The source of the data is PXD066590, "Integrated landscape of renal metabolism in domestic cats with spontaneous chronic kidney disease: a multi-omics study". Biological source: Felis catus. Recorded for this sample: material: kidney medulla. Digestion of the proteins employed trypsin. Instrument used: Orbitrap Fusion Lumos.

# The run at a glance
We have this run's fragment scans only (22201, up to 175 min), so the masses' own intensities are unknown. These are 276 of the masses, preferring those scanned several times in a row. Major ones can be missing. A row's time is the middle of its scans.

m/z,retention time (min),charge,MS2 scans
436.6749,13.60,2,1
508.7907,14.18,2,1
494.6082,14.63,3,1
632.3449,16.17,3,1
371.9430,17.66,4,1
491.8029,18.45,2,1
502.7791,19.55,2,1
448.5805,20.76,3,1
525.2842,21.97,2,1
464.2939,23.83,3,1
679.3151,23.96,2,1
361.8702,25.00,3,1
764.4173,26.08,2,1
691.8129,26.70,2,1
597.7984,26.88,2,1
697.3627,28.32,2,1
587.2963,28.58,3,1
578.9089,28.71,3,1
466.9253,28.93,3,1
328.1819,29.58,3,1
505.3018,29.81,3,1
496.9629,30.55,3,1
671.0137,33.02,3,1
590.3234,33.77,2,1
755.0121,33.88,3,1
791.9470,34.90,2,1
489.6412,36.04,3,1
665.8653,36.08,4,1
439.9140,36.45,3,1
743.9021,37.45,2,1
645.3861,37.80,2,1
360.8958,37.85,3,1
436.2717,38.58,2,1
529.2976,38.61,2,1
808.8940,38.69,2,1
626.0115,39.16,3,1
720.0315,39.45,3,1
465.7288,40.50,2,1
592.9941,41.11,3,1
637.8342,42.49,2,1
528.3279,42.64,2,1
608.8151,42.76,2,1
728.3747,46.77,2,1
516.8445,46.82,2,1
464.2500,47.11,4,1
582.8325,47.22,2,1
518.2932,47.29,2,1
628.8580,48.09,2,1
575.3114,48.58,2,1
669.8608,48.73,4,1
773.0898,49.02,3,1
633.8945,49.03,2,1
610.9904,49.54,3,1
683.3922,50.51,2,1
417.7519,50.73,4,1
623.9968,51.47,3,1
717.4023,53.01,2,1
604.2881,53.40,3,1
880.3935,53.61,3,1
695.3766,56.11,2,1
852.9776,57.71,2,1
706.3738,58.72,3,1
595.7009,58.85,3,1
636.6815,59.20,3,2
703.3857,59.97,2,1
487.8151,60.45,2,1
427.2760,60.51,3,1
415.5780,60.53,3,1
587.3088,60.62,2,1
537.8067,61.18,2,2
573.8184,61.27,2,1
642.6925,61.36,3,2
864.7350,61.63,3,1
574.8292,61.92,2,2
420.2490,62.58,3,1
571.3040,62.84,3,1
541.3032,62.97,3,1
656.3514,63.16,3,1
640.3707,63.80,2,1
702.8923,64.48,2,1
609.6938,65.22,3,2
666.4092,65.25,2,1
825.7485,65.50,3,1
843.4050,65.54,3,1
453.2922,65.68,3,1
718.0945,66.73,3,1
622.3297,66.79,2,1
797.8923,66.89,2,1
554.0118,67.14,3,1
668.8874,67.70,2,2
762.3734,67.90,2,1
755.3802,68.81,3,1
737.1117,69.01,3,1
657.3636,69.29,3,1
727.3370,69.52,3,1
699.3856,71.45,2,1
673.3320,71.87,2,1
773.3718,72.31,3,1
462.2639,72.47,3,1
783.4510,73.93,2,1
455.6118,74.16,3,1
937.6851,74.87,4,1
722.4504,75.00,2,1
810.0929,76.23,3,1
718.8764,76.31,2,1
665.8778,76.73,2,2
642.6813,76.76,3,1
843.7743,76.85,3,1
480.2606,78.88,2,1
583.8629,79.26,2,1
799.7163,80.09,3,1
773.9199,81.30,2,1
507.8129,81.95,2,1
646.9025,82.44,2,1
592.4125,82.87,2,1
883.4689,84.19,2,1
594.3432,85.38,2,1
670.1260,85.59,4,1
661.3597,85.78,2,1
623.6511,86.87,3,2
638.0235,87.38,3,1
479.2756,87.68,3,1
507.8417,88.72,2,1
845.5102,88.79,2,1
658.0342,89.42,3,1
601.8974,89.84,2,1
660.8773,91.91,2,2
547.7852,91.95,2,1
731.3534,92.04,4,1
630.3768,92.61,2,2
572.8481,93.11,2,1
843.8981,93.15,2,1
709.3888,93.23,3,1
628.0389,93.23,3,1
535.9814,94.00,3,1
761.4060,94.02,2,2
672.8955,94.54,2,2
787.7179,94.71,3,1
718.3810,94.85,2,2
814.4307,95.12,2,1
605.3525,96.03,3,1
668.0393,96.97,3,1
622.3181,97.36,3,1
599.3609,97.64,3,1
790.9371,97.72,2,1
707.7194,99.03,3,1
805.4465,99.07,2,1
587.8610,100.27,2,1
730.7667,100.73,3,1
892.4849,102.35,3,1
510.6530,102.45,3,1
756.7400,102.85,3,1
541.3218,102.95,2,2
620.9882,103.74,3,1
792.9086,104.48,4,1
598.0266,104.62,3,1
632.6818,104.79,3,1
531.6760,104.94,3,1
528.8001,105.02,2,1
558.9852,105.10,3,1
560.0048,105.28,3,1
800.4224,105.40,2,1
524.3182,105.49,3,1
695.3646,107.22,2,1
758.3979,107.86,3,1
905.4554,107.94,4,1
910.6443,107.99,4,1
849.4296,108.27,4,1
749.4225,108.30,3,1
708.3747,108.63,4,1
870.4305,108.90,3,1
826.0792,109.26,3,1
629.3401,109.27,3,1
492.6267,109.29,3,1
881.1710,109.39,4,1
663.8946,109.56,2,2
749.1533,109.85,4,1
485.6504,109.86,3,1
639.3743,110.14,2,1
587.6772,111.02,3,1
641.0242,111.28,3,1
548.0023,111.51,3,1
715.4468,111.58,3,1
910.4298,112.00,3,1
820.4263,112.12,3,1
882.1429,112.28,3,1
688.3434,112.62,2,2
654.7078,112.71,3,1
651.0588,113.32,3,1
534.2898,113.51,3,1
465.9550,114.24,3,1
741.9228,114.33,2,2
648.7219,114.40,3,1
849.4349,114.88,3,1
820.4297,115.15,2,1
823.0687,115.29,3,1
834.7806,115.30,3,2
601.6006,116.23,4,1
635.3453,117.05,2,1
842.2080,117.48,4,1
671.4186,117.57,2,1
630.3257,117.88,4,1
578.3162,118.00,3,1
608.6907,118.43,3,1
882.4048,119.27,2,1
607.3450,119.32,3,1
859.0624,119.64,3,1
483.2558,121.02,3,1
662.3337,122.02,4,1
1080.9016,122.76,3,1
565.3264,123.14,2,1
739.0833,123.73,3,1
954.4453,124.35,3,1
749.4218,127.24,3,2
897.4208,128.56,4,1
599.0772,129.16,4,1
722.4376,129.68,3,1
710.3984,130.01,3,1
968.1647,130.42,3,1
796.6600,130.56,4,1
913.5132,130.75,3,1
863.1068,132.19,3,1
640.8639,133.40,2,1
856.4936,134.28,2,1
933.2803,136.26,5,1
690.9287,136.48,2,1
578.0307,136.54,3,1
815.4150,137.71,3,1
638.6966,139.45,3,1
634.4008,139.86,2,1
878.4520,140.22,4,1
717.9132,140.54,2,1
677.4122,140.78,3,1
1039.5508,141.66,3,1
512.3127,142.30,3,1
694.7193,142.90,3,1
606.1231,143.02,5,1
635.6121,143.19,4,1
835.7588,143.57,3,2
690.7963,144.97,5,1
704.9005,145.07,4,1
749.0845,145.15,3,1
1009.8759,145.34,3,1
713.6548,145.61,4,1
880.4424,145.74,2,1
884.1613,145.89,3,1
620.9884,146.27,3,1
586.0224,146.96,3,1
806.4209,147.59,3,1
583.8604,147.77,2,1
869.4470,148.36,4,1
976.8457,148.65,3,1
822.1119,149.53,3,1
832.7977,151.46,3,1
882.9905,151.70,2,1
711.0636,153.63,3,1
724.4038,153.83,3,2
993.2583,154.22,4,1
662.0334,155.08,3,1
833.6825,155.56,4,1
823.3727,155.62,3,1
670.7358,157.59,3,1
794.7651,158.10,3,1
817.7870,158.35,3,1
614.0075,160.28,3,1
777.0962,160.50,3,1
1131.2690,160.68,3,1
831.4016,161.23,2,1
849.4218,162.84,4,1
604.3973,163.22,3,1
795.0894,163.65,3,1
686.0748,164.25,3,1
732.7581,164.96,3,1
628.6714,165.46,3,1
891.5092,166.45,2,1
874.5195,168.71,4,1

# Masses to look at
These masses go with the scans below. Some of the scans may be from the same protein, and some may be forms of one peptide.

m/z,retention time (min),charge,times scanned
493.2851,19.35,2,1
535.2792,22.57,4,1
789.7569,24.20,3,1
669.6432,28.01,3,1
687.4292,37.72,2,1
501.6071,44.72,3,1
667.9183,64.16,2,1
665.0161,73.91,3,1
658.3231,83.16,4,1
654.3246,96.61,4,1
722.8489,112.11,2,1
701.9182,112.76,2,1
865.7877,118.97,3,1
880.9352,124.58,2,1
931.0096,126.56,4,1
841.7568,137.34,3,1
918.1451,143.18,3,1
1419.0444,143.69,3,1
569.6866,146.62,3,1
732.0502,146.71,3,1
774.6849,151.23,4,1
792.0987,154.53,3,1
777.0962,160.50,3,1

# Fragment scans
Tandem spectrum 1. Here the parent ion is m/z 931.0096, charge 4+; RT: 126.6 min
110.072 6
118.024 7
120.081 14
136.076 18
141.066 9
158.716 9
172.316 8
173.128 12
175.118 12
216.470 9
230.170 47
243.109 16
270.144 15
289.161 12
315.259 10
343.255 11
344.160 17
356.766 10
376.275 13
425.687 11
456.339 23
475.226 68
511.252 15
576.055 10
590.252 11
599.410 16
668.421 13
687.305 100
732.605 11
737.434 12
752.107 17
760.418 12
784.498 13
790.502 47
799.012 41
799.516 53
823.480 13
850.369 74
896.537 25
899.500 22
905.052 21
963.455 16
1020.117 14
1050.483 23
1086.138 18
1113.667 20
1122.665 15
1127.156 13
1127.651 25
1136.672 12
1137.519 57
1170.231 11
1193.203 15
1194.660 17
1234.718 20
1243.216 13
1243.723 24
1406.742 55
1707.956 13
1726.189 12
Leading candidate: QNSVVLQK(tmt)LK(tmt)PDTPYTITVSSLYPDGEGGR [highly likely, 90%]
Protein: Collagen type XII alpha 1 chain (COL12A1, A0ABI7XGY5)
Fragment matches: y7 687.305, y8 850.369, y5 475.226, y11 1137.519, b10++ isotope 799.516, intact tag 230.170, b10-NH3++ 790.502, b10++ 799.012, b16-NH3++ 1127.651, b12-NH3++ 896.537, b18++ isotope 1243.723, y10 1050.483, b12++ 905.052, b18-NH3++ 1234.718, imm. Y 136.076, y7++ 344.160, LQK(tmt) internal 599.410, b2 243.109, y9 963.455, b5-NH3 511.252, b18++ 1243.216, b16-H2O++ 1127.156, y1 175.118, y3 289.161, y8++ 425.687, y6 590.252

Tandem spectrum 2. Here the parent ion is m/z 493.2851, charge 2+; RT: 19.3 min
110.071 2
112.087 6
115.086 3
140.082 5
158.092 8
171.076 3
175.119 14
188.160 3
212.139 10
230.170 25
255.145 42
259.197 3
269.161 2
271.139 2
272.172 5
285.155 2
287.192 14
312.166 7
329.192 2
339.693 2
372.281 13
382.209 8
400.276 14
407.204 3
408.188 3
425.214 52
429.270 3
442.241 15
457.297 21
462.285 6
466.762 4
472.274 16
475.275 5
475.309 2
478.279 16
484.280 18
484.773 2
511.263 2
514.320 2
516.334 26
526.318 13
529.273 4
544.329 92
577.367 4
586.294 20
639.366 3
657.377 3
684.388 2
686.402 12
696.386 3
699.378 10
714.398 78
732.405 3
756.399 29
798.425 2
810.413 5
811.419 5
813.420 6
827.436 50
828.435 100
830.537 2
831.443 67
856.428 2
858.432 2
Leading candidate: (tmt)-GIGSP(ox)GPR [highly likely, 90%]
Protein: Collagen type XII alpha 1 chain (COL12A1, A0ABI7XGY5)
Fragment matches: b4 544.329, b6 714.398, y4-NH3 425.214, y2-NH3 255.145, a4 516.334, intact tag 230.170, b3 457.297, y6 586.294, p-H2O++ 484.280, y4 442.241, y1 175.119, b2 400.276, b1 287.192, a2 372.281, b4-H2O 526.318, a6 686.402, y7 699.378, y1-NH3 158.092, y3-NH3 312.166, imm. R-NH3 112.087, y2 272.172, y5 529.273, b6-H2O 696.386, a1 259.197, b5-H2O 639.366, b5 657.377, P(ox)G internal 171.076, y3 329.192, y5-H2O 511.263, p-NH3++ 484.773

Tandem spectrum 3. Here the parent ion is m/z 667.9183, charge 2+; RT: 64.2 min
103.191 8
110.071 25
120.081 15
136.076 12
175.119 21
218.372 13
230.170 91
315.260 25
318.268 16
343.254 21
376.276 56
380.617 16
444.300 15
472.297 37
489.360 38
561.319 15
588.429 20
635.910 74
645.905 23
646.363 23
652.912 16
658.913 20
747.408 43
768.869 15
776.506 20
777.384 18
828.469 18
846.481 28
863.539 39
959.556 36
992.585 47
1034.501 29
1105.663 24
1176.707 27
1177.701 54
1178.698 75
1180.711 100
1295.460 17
Leading candidate: (tmt)-LESSTVLK(tmt) [almost certain, 99%]
Protein: Collagen type XII alpha 1 chain (COL12A1, A0ABI7XGY5)
Fragment matches: intact tag 230.170, y1 376.276, y7 992.585, b5 747.408, y6 863.539, y2 489.360, b2 472.297, b7 959.556, b6 846.481, a1 315.260, b4 646.363, b1 343.254, y3 588.429, y5 776.506, p-H2O++ 658.913, b6-H2O 828.469, a2 444.300

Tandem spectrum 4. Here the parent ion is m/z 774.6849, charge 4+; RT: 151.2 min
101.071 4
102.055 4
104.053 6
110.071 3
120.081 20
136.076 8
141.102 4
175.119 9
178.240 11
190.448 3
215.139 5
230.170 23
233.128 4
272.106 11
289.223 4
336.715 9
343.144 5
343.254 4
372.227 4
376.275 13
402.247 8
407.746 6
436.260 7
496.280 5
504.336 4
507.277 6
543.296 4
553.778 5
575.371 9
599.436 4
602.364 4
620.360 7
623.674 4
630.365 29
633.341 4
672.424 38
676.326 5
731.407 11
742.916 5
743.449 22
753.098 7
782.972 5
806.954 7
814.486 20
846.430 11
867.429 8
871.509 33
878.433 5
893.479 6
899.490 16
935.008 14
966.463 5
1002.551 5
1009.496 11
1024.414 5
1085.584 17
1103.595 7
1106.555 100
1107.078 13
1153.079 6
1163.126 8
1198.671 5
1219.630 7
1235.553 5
Leading candidate: (tmt)-LLIEMEQRLEQGQAIDDLVPAQK(tmt) [highly likely, 90%]
Protein: Creatine kinase B-type (CKB, A0ABI7XBY7)
Fragment matches: y4 672.424, intact tag 230.170, b13++ 899.490, b14++ 935.008, y1 376.275, y3 575.371, y4++ 336.715, b18++ 1163.126, b11++ 806.954, imm. M 104.053, b10++ 742.916, imm. Q 101.071, y2 504.336, imm. E 102.055, b1 343.254
Probable co-eluting peptide: (tmt)-ALSEIAGMTLPYDTLDQVR, charge 3, m/z 774.75; its peaks: y1 175.119, y3 402.247, b4 630.365, y6 731.407, b5 743.449, b6 814.486, y7 846.430, b7 871.509, b8 1002.551, y8 1009.496, b9 1103.595, y10 1219.630

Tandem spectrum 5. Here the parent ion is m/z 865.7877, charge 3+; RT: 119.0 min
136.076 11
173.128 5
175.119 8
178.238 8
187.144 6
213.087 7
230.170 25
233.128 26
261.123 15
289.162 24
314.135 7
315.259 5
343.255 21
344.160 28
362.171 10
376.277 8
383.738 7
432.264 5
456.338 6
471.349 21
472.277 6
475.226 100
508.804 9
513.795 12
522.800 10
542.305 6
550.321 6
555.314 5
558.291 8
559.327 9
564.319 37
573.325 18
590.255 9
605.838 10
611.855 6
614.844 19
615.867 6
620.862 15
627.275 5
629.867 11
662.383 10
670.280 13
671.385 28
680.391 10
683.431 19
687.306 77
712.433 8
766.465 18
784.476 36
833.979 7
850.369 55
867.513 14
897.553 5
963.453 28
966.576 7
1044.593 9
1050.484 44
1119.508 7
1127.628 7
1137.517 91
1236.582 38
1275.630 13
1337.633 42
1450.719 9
Compared with scan 1, the neutral mass is about 1125.67 Da lighter. Recurring here: that scan's y5, y6, y7, y7++, y8, y9, y10 and y11. Shifted by that mass, divided by the ion's charge: that scan's b18++ to 680.391 (b10++ here).
Leading candidate: LK(tmt)PDTPYTITVSSLYPDGEGGR [almost certain, 99%]
Protein: Collagen type XII alpha 1 chain (COL12A1, A0ABI7XGY5)
Fragment matches: y5 475.226, y11 1137.517, y7 687.306, y8 850.369, y10 1050.484, y13 1337.633, y12 1236.582, b8-H2O++ 564.319, b5 784.476, y9 963.453, y7++ 344.160, b10-H2O++ 671.385, PY-CO internal 233.128, intact tag 230.170, y3 289.162, b2 471.349, b4 683.431, b8++ 573.325, b5-H2O 766.465, b9-H2O++ 620.862, PY internal 261.123, y7-NH3 670.280, b7-H2O++ 513.795, imm. Y 136.076, b9++ 629.867, TPY internal 362.171, b10++ 680.391, b7++ 522.800, y6 590.255, b7 1044.593, y14 1450.719, y1 175.119, PDT internal 314.135, b5-H2O++ 383.738, b8-H2O 1127.628, PD internal 213.087, y11-H2O 1119.508, b6-H2O++ 432.264

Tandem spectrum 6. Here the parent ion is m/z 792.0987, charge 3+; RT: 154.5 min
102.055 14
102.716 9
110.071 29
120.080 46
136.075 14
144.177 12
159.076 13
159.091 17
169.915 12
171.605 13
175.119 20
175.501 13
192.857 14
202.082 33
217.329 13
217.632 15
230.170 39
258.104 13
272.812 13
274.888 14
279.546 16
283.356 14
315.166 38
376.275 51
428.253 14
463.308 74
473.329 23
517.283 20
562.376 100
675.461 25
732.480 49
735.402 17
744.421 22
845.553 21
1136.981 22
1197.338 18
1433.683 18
Leading candidate: SNLIQQWLSEQSDLGIVSK(tmt) [almost certain, 99%]
Protein: CD109 molecule (CD109, A0ABI7YNB8)
Fragment matches: y3 562.376, y2 463.308, y1 376.275, y5 732.480, intact tag 230.170, b3 315.166, b2 202.082, y4 675.461, imm. W 159.091, imm. E 102.055, b4 428.253

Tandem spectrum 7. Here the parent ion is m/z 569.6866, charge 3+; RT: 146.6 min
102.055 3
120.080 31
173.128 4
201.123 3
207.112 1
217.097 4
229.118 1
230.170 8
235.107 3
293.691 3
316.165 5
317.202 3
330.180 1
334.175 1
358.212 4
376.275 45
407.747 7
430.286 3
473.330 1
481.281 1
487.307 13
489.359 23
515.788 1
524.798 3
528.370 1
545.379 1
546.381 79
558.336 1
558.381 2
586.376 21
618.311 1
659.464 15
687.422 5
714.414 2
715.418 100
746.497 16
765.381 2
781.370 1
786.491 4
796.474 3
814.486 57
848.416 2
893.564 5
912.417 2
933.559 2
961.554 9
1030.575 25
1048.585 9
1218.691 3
Leading candidate: (tmt)-SIGVEVFSLGIK(tmt) [almost certain, 99%]
Protein: Collagen type XII alpha 1 chain (COL12A1, A0ABI7XGY5)
Fragment matches: b5 715.418, y3 546.381, b6 814.486, y1 376.275, imm. F 120.080, b8-H2O 1030.575, y2 489.359, b4 586.376, y5 746.497, y4 659.464, b3 487.307, b8 1048.585, b7 961.554, intact tag 230.170, VFS-H2O internal 316.165, y6 893.564, a5 687.422, SL-CO internal 173.128, a6 786.491, FS-H2O internal 217.097, b2 430.286, b10 1218.691, imm. E 102.055, FS internal 235.107, SL internal 201.123, b1 317.202, b6-H2O 796.474, a4 558.381, a7 933.559, FS-CO internal 207.112, y3-H2O 528.370, VFS internal 334.175, VE internal 229.118

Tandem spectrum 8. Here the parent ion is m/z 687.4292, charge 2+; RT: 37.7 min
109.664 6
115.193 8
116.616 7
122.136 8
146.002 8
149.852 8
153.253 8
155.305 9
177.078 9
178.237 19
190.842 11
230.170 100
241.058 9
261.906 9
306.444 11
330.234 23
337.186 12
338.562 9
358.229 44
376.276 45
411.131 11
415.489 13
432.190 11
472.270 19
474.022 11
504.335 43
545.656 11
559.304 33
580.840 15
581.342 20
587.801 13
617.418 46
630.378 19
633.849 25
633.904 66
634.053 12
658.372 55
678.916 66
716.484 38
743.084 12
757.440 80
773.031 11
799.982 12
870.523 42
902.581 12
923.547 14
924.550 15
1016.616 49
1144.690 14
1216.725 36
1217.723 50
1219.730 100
Leading candidate: (tmt)-QNSVVLQK(tmt) [almost certain, 99%]
Protein: Collagen type XII alpha 1 chain (COL12A1, A0ABI7XGY5)
Fragment matches: intact tag 230.170, b5 757.440, p-NH3++ 678.916, b4 658.372, y3 617.418, y1 376.276, b1 358.229, y2 504.335, b6 870.523, y4 716.484, b3 559.304, a1 330.234, b2 472.270, a4 630.378, y6 902.581

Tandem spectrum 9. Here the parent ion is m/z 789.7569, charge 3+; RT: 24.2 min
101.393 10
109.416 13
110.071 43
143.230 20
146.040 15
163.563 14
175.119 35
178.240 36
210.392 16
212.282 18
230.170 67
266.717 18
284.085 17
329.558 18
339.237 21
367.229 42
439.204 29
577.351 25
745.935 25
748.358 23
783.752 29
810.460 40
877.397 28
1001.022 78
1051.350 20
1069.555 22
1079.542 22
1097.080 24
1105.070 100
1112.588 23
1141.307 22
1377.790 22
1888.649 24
Leading candidate: (tmt)-HHEDEISHHIK(tmt)EIER [highly likely, 90%]
Protein: ATPase inhibitor, mitochondrial (A0ABI7ZT71)
Fragment matches: y14++ 1001.022, intact tag 230.170, imm. H 110.071, b1 367.229, y11++ 810.460, y1 175.119, b5++ 439.204, p-H2O+++ 783.752, b5 877.397, y7++ 577.351, y10++ 745.935, b14++ 1097.080, b4 748.358, y9 1377.790, a1 339.237

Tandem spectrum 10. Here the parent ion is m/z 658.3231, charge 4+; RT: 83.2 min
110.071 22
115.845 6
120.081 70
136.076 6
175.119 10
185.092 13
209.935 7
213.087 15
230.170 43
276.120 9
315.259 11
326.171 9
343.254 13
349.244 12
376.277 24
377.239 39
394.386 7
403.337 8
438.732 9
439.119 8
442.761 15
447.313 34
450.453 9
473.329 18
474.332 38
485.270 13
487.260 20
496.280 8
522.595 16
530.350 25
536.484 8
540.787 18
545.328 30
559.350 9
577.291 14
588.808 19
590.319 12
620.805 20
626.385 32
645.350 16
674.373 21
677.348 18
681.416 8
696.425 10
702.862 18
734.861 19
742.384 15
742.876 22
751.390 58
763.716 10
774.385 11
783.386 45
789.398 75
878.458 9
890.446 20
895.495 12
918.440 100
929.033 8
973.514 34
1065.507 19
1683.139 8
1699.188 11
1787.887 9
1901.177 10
Leading candidate: (tmt)-FPAEDEFPDLSGHNNHM(ox)AK(tmt) [almost certain, 99%]
Protein: Creatine kinase B-type (CKB, A0ABI7XBY7)
Fragment matches: b6 918.440, b5 789.398, imm. F 120.081, y12-CH4SO++ 751.390, y12++ 783.386, intact tag 230.170, b1 377.239, y2 447.313, b3 545.328, y3-CH4SO 530.350, y1 376.277, imm. H 110.071, b4 674.373, a6 890.446, y9++ 620.805, y9-CH4SO++ 588.808, y11++ 734.861, b7 1065.507, y11-CH4SO++ 702.862, y10++ 677.348, y10-CH4SO++ 645.350, y12+++ 522.595, PD internal 213.087, y8++ 577.291, PD-CO internal 185.092, y6-CH4SO 895.495, a1 349.244, y12-H2O++ 774.385, PDL internal 326.171

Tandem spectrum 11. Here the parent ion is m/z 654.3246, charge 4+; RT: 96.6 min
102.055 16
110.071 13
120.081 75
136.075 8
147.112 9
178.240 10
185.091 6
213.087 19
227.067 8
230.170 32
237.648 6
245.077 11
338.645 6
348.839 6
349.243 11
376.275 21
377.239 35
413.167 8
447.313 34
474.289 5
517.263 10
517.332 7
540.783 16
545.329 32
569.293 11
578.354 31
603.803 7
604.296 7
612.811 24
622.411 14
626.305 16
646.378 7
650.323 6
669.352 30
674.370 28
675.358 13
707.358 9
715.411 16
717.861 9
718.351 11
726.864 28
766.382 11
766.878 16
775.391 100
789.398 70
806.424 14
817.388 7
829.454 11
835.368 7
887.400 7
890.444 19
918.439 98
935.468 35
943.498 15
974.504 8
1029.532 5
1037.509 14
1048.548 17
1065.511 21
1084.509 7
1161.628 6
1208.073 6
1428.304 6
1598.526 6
Compared with scan 10, the neutral mass is about 15.99 Da lighter. The peaks in common include scan 10's b1, b3, b4, b5, b6, b7, y1 and y2. Moved by the same mass, divided by the ion's charge: that scan's y8++ to 569.293, y9++ to 612.811, y10++ to 669.352, y11++ to 726.864, y12++ to 775.391.
Leading candidate: (tmt)-FPAEDEFPDLSGHNNHMAK(tmt) [almost certain, 99%]
Protein: Creatine kinase B-type (CKB, A0ABI7XBY7)
Fragment matches: y12++ 775.391, b6 918.439, imm. F 120.081, b5 789.398, b1 377.239, y2 447.313, b3 545.329, intact tag 230.170, y3 578.354, y10++ 669.352, b4 674.370, y11++ 726.864, y9++ 612.811, b7 1065.511, y1 376.275, PD internal 213.087, a6 890.444, y7++ 540.783, y4 715.411, y12-NH3++ 766.878, imm. E 102.055, y6 943.498, a7 1037.509, imm. H 110.071, ED internal 245.077, y8++ 569.293, y12-H2O++ 766.382, a1 349.243, y11-NH3++ 718.351, y5 829.454, y12+++ 517.263, y11-H2O++ 717.861, PAED internal 413.167, ED-H2O internal 227.067, a3 517.332, y9-H2O++ 603.803, a4 646.378, y9-NH3++ 604.296, PD-CO internal 185.091, b2 474.289

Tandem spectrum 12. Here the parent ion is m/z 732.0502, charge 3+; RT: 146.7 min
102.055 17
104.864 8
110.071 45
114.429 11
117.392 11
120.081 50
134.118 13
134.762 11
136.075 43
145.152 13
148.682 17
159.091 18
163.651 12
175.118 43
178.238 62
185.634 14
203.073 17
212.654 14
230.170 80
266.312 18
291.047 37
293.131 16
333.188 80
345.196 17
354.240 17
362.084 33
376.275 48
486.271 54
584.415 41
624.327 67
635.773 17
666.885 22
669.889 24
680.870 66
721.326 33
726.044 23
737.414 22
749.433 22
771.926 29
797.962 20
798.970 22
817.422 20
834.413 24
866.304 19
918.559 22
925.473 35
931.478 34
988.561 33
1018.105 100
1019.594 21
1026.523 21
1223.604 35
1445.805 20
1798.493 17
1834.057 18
Leading candidate: (tmt)-DLRLEDFELLC(cam)LDGTR [almost certain, 99%]
Protein: Lactotransferrin (LTF, A0ABI7ZHK1)
Fragment matches: y3 333.188, intact tag 230.170, b8++ 624.327, b9++ 680.870, b6++ 486.271, imm. F 120.081, y1 175.118, y10 1223.604, y15++ 925.473, b13++ 931.478, y6 721.326, y7 834.413, p-H2O+++ 726.044, b10++ 737.414, b11++ 817.422, b1 345.196, imm. E 102.055

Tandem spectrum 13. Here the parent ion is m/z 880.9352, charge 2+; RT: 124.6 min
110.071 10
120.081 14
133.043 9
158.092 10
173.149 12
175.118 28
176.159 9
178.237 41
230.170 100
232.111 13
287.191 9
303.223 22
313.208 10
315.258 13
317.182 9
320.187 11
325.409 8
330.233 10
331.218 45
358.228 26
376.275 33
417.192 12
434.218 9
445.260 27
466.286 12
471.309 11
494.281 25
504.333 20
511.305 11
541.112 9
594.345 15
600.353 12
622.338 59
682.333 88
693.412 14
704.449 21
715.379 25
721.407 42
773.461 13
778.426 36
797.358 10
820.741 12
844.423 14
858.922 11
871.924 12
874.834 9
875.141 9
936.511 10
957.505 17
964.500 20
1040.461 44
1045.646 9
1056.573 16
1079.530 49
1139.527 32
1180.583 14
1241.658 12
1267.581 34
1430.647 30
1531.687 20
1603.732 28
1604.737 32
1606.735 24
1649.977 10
Leading candidate: (tmt)-TYQVGWDTFC(cam)VR [almost certain, 99%]
Protein: Collagen type XII alpha 1 chain (COL12A1, A0ABI7XGY5)
Fragment matches: intact tag 230.170, y5 682.333, b3 622.338, b7 1079.530, b1 331.218, y8 1040.461, b4 721.407, b5 778.426, y10 1267.581, y9 1139.527, y11 1430.647, y1 175.118, b2 494.281, a1 303.223, b6 964.500, a3 594.345, a4 693.412, b8 1180.583, imm. F 120.081, y3-NH3 417.192, a2 466.286, p-H2O++ 871.924, y1-NH3 158.092, y6 797.358, a6 936.511, imm. C(cam) 133.043, y3 434.218

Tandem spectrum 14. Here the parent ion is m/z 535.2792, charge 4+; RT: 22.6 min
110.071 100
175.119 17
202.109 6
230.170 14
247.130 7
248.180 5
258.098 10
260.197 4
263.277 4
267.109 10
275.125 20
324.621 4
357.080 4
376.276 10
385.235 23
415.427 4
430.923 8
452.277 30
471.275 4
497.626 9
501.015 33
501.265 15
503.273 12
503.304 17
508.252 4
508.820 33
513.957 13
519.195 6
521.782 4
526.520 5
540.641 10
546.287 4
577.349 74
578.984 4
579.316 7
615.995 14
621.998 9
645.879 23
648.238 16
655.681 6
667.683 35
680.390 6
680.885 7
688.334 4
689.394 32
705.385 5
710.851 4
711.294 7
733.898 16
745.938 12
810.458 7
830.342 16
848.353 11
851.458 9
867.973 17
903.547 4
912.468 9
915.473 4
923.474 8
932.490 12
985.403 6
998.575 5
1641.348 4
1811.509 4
Against scan 9, the neutral mass is about 229.16 Da lighter. Shared peaks include that scan's y1, y7++, y10++ and y11++. Moved by the same mass, divided by the ion's charge: that scan's b4 to 519.195, b5 to 648.238, b5++ to 324.621.
Leading candidate: HHEDEISHHIK(tmt)EIER [almost certain, 99%]
Protein: ATPase inhibitor, mitochondrial (A0ABI7ZT71)
Fragment matches: imm. H 110.071, y7++ 577.349, y14+++ 667.683, y6++ 508.820, y14++++ 501.015, y9++ 689.394, y5++ 452.277, y7+++ 385.235, y8++ 645.879, b2 275.125, y12++ 867.973, y1 175.119, b7-H2O 830.342, b5 648.238, y14++++ isotope 501.265, intact tag 230.170, y10++ 745.938, y13++ 932.490, b7 848.353, y11+++ 540.641, HE internal 267.109, y13+++ 621.998, y10+++ 497.626, y8+++ 430.923, y11++ 810.458, y9-NH3++ 680.885, a2 247.130, y12+++ isotope 579.316, y9-H2O++ 680.390, b4 519.195, y4 546.287, y12+++ 578.984, b5++ 324.621, y5 903.547

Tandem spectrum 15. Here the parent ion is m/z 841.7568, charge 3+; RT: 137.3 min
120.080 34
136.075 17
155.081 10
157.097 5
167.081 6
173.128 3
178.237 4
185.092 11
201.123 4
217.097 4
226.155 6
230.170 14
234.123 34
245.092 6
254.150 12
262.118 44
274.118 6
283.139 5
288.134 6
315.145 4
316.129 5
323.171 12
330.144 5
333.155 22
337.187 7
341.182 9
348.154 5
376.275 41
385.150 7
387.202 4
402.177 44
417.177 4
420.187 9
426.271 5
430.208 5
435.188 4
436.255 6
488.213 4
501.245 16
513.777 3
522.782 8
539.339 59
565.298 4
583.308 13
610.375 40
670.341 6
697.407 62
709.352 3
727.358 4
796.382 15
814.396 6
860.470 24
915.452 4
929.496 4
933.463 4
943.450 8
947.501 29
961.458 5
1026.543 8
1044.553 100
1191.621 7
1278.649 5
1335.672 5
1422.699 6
Leading candidate: NFASVPGVSLESGSFPSYSAYK(tmt) [almost certain, 99%]
Protein: Collagen type XII alpha 1 chain (COL12A1, A0ABI7XGY5)
Fragment matches: y7 1044.553, y4 697.407, y2 539.339, b4-H2O 402.177, b2 262.118, y1 376.275, y3 610.375, imm. F 120.080, a2 234.123, y6 947.501, y5 860.470, b3 333.155, imm. Y 136.075, b5-H2O 501.245, intact tag 230.170, PGVSLE internal 583.308, VPG internal 254.150, PS internal 185.092, PG internal 155.081, SVPG internal 341.182, b4 420.187, y7-H2O 1026.543, y7++ 522.782, y8 1191.621, y11 1422.699, b2-NH3 245.092, PS-H2O internal 167.081, GV internal 157.097, y10 1335.672, b3-NH3 316.129, PSY-H2O internal 330.144, PSY internal 348.154, y9 1278.649, b3-H2O 315.145, SL internal 201.123, PSYS internal 435.188, y6-H2O 929.496, y7-H2O++ 513.777, SL-CO internal 173.128

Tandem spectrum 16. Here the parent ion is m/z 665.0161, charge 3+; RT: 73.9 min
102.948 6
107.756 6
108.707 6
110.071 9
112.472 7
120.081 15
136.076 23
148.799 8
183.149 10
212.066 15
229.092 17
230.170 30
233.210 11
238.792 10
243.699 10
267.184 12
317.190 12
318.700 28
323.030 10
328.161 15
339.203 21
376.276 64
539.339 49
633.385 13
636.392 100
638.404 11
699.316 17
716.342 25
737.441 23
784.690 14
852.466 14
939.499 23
Leading candidate: NNVM(ox)LQPLQSDTPYK(tmt) [almost certain, 99%]
Protein: Collagen type XII alpha 1 chain (COL12A1, A0ABI7XGY5)
Fragment matches: y3 636.392, y1 376.276, y2 539.339, intact tag 230.170, y3++ 318.700, b6 716.342, y4 737.441, y6 939.499, imm. Y 136.076, LQP internal 339.203, b6-NH3 699.316, b2 229.092, b3 328.161, b2-NH3 212.066, y5 852.466

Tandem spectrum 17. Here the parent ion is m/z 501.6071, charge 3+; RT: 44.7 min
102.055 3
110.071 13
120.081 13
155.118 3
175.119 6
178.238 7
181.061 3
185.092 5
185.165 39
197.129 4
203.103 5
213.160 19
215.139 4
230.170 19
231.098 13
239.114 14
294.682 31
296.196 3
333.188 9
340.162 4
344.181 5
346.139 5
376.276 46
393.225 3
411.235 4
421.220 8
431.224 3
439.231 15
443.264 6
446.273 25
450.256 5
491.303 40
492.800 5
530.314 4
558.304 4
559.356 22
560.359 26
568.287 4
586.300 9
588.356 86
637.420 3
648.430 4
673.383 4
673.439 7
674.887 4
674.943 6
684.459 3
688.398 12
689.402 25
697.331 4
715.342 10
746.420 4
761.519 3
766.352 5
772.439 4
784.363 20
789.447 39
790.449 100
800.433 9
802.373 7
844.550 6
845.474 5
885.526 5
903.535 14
Leading candidate: HTTVFESLPDK(tmt) [almost certain, 99%]
Protein: Lactotransferrin (LTF, A0ABI7ZHK1)
Fragment matches: y3 588.356, y1 376.276, y2 491.303, y3++ 294.682, b7-H2O 784.363, intact tag 230.170, b4 439.231, b2 239.114, imm. H 110.071, imm. F 120.081, b6 715.342, b5 586.300, b4-H2O 421.220, b7 802.373, y6-H2O++ 450.256, b5-H2O 568.287, b6-H2O 697.331, a5 558.304, b3 340.162, a4 411.235, imm. E 102.055

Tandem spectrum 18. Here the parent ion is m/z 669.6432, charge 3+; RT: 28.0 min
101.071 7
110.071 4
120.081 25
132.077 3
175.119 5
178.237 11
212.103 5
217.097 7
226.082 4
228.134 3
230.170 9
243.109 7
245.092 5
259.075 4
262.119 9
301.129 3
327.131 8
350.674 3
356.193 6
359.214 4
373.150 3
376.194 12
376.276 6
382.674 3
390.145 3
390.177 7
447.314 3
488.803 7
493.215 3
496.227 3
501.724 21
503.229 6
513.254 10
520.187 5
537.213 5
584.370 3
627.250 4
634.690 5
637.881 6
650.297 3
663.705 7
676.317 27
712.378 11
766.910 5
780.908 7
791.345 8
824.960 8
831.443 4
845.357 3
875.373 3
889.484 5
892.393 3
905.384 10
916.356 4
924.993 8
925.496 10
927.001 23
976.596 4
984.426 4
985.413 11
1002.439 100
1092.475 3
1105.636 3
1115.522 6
Leading candidate: FNQM(ox)LNQIPNDYHSNR [almost certain, 99%]
Protein: Collagen type XII alpha 1 chain (COL12A1, A0ABI7XGY5)
Fragment matches: y8 1002.439, y5 676.317, imm. F 120.081, y8++ 501.724, y3 376.194, y8-NH3 985.413, y4 513.254, y7 905.384, b2 262.119, PND internal 327.131, y6 791.345, imm. Q 101.071, b3 390.177, NQ internal 243.109, NQM(ox)L internal 503.229, LNQ internal 356.193, y9 1115.522, y1 175.119, b2-NH3 245.092, b4-NH3 520.187, b4 537.213, PN internal 212.103, y8-H2O 984.426, imm. H 110.071, PNDYH internal 627.250, LN internal 228.134, b7-NH3 875.373, b3-NH3 373.150, YH internal 301.129, NQM(ox) internal 390.145, b7 892.393, b5 650.297, y4-NH3 496.227, y8-NH3++ 493.215

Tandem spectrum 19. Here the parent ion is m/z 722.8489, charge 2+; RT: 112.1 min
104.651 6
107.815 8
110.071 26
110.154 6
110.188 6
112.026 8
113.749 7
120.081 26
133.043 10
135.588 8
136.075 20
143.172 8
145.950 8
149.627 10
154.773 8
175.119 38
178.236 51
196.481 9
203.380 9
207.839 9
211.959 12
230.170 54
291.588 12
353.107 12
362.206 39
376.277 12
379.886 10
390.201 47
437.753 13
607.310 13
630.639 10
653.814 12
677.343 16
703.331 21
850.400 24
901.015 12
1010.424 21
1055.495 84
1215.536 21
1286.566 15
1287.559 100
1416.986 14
Leading candidate: (tmt)-C(cam)PSEFC(cam)LFR [almost certain, 98%]
Protein: Lactotransferrin (LTF, A0ABI7ZHK1)
Fragment matches: y8 1055.495, intact tag 230.170, b1 390.201, a1 362.206, y1 175.119, imm. F 120.081, b5 850.400, b4 703.331, b6 1010.424, imm. C(cam) 133.043

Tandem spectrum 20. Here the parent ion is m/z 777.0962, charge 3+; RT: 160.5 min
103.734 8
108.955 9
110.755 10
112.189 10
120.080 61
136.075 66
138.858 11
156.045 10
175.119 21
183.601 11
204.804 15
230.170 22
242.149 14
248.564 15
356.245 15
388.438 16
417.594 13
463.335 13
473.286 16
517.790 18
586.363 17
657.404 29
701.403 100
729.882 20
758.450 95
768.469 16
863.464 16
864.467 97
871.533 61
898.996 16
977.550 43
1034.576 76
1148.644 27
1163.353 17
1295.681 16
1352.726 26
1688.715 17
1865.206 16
Leading candidate: (tmt)-VDSGLYLGFNYLTAIQGLR [almost certain, 99%]
Protein: Lactotransferrin (LTF, A0ABI7ZHK1)
Fragment matches: b5 701.403, b6 864.467, y7 758.450, b8 1034.576, imm. Y 136.075, imm. F 120.080, y8 871.533, b7 977.550, y6 657.404, y10 1148.644, y12 1352.726, intact tag 230.170, y1 175.119, y5 586.363, y4 473.286, b10 1295.681, IQ internal 242.149

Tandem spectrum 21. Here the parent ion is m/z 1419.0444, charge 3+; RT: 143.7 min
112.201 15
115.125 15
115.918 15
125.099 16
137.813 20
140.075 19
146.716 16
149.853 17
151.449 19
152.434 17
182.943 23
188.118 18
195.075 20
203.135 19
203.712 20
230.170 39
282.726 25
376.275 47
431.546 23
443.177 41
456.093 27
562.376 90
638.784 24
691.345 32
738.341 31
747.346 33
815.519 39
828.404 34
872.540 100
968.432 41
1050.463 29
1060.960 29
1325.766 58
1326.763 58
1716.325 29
Leading candidate: (tmt)-GSETSHC(cam)FTGLSPETDYGVTVFVQTPNLEGPGVSVK(tmt) [highly likely, 90%]
Protein: Collagen type XII alpha 1 chain (COL12A1, A0ABI7XGY5)
Fragment matches: y7 872.540, y3 562.376, y11 isotope 1326.763, y11 1325.766, y1 376.275, b16++ 968.432, PETD internal 443.177, y6 815.519, intact tag 230.170, b6 828.404, b12++ 747.346, b5 691.345, b12-H2O++ 738.341

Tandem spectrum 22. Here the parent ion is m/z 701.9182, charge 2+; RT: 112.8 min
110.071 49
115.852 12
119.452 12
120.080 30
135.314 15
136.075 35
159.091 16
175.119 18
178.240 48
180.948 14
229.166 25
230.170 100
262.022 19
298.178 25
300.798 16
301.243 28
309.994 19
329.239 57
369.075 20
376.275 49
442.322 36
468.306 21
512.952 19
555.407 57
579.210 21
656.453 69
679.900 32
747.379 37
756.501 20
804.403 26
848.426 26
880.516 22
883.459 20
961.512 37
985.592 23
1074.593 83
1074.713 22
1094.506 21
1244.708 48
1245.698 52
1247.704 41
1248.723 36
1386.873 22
Leading candidate: (tmt)-VLLTPMTVGSR [almost certain, 99%]
Protein: Collagen type XII alpha 1 chain (COL12A1, A0ABI7XGY5)
Fragment matches: intact tag 230.170, y10 1074.593, b4 656.453, b1 329.239, b3 555.407, y7 747.379, y9 961.512, b2 442.322, a1 301.243, y8 848.426, b7 985.592, y1 175.119

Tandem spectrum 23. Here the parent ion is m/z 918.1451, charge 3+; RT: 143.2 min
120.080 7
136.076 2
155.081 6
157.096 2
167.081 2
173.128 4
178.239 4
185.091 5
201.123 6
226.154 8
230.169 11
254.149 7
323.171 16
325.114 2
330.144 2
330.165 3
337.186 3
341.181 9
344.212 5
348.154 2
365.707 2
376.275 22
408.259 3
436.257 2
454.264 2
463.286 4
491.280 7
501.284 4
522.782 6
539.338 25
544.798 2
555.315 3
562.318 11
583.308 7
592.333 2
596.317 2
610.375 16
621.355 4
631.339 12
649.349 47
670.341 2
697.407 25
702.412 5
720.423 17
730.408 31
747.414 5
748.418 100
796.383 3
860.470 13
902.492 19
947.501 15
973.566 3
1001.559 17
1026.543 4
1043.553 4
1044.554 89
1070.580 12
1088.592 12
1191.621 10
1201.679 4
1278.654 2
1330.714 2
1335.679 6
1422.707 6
Against scan 15, this peptide measures about 229.16 Da heavier. Recurring here: scan 15's y5, y6, y7, y7++, y8, y9, y10 and y11. Moved by the same mass: scan 15's b2 to 491.280, b3 to 562.318, b4 to 649.349.
Leading candidate: (tmt)-NFASVPGVSLESGSFPSYSAYK(tmt) [almost certain, 99%]
Protein: Collagen type XII alpha 1 chain (COL12A1, A0ABI7XGY5)
Fragment matches: b5 748.418, y7 1044.554, b4 649.349, b5-H2O 730.408, y4 697.407, y2 539.338, y1 376.275, b7 902.492, a5 720.423, b8 1001.559, y3 610.375, y6 947.501, y5 860.470, b9 1088.592, b4-H2O 631.339, b9-H2O 1070.580, b3 562.318, intact tag 230.169, y8 1191.621, SVPG internal 341.181, b2 491.280, imm. F 120.080, PGVSLE internal 583.308, VPG internal 254.149, PG internal 155.081, y11 1422.707, y7++ 522.782, y10 1335.679, SL internal 201.123, b1 344.212, PS internal 185.091, y7-H2O 1026.543, a4 621.355, b10 1201.679, SL-CO internal 173.128, a2 463.286, a8 973.566, SLE internal 330.165, imm. Y 136.076, PS-H2O internal 167.081, b11 1330.714, y9 1278.654, PSY-H2O internal 330.144, y8++ 596.317, GV internal 157.096, PSY internal 348.154, PGVSL internal 454.264

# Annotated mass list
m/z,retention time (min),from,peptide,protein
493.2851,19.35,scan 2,(tmt)-GIGSP(ox)GPR,COL12A1
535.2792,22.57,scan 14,HHEDEISHHIK(tmt)EIER,"ATPase inhibitor, mitochondrial (A0ABI7ZT71)"
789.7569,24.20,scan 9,(tmt)-HHEDEISHHIK(tmt)EIER,"ATPase inhibitor, mitochondrial (A0ABI7ZT71)"
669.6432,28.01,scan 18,FNQM(ox)LNQIPNDYHSNR,COL12A1
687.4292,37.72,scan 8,(tmt)-QNSVVLQK(tmt),COL12A1
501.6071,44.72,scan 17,HTTVFESLPDK(tmt),LTF
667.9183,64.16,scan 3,(tmt)-LESSTVLK(tmt),COL12A1
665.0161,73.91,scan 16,NNVM(ox)LQPLQSDTPYK(tmt),COL12A1
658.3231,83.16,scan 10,(tmt)-FPAEDEFPDLSGHNNHM(ox)AK(tmt),CKB
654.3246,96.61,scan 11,(tmt)-FPAEDEFPDLSGHNNHMAK(tmt),CKB
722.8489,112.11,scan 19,(tmt)-C(cam)PSEFC(cam)LFR,LTF
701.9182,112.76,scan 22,(tmt)-VLLTPMTVGSR,COL12A1
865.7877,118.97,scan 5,LK(tmt)PDTPYTITVSSLYPDGEGGR,COL12A1
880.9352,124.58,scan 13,(tmt)-TYQVGWDTFC(cam)VR,COL12A1
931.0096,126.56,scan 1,QNSVVLQK(tmt)LK(tmt)PDTPYTITVSSLYPDGEGGR,COL12A1
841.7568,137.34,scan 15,NFASVPGVSLESGSFPSYSAYK(tmt),COL12A1
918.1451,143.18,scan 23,(tmt)-NFASVPGVSLESGSFPSYSAYK(tmt),COL12A1
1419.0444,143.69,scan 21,(tmt)-GSETSHC(cam)FTGLSPETDYGVTVFVQTPNLEGPGVSVK(tmt),COL12A1
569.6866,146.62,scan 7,(tmt)-SIGVEVFSLGIK(tmt),COL12A1
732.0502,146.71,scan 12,(tmt)-DLRLEDFELLC(cam)LDGTR,LTF
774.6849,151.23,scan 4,(tmt)-LLIEMEQRLEQGQAIDDLVPAQK(tmt),CKB
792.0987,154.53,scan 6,SNLIQQWLSEQSDLGIVSK(tmt),CD109
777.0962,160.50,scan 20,(tmt)-VDSGLYLGFNYLTAIQGLR,LTF

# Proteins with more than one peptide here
- Scans 1, 2, 3, 5, 7, 8, 13, 15, 16, 18, 21, 22 and 23: 12 peptides of Collagen type XII alpha 1 chain (COL12A1, A0ABI7XGY5). These scans cover residues 266-277, 366-376, 1435-1442, 1804-1833, 2077-2091, 2211-2222, 2251-2286, 2532-2553, 2922-2937 and 2989-2996 of its 3062 residues.
- Scans 4, 10 and 11: 2 peptides of Creatine kinase B-type (CKB, A0ABI7XBY7). These scans cover residues 97-115 and 442-464 of its 464 residues.
- Scans 12, 17, 19 and 20: 4 peptides of Lactotransferrin (LTF, A0ABI7ZHK1). These scans cover residues 230-240, 333-351, 582-597 and 644-652 of its 723 residues.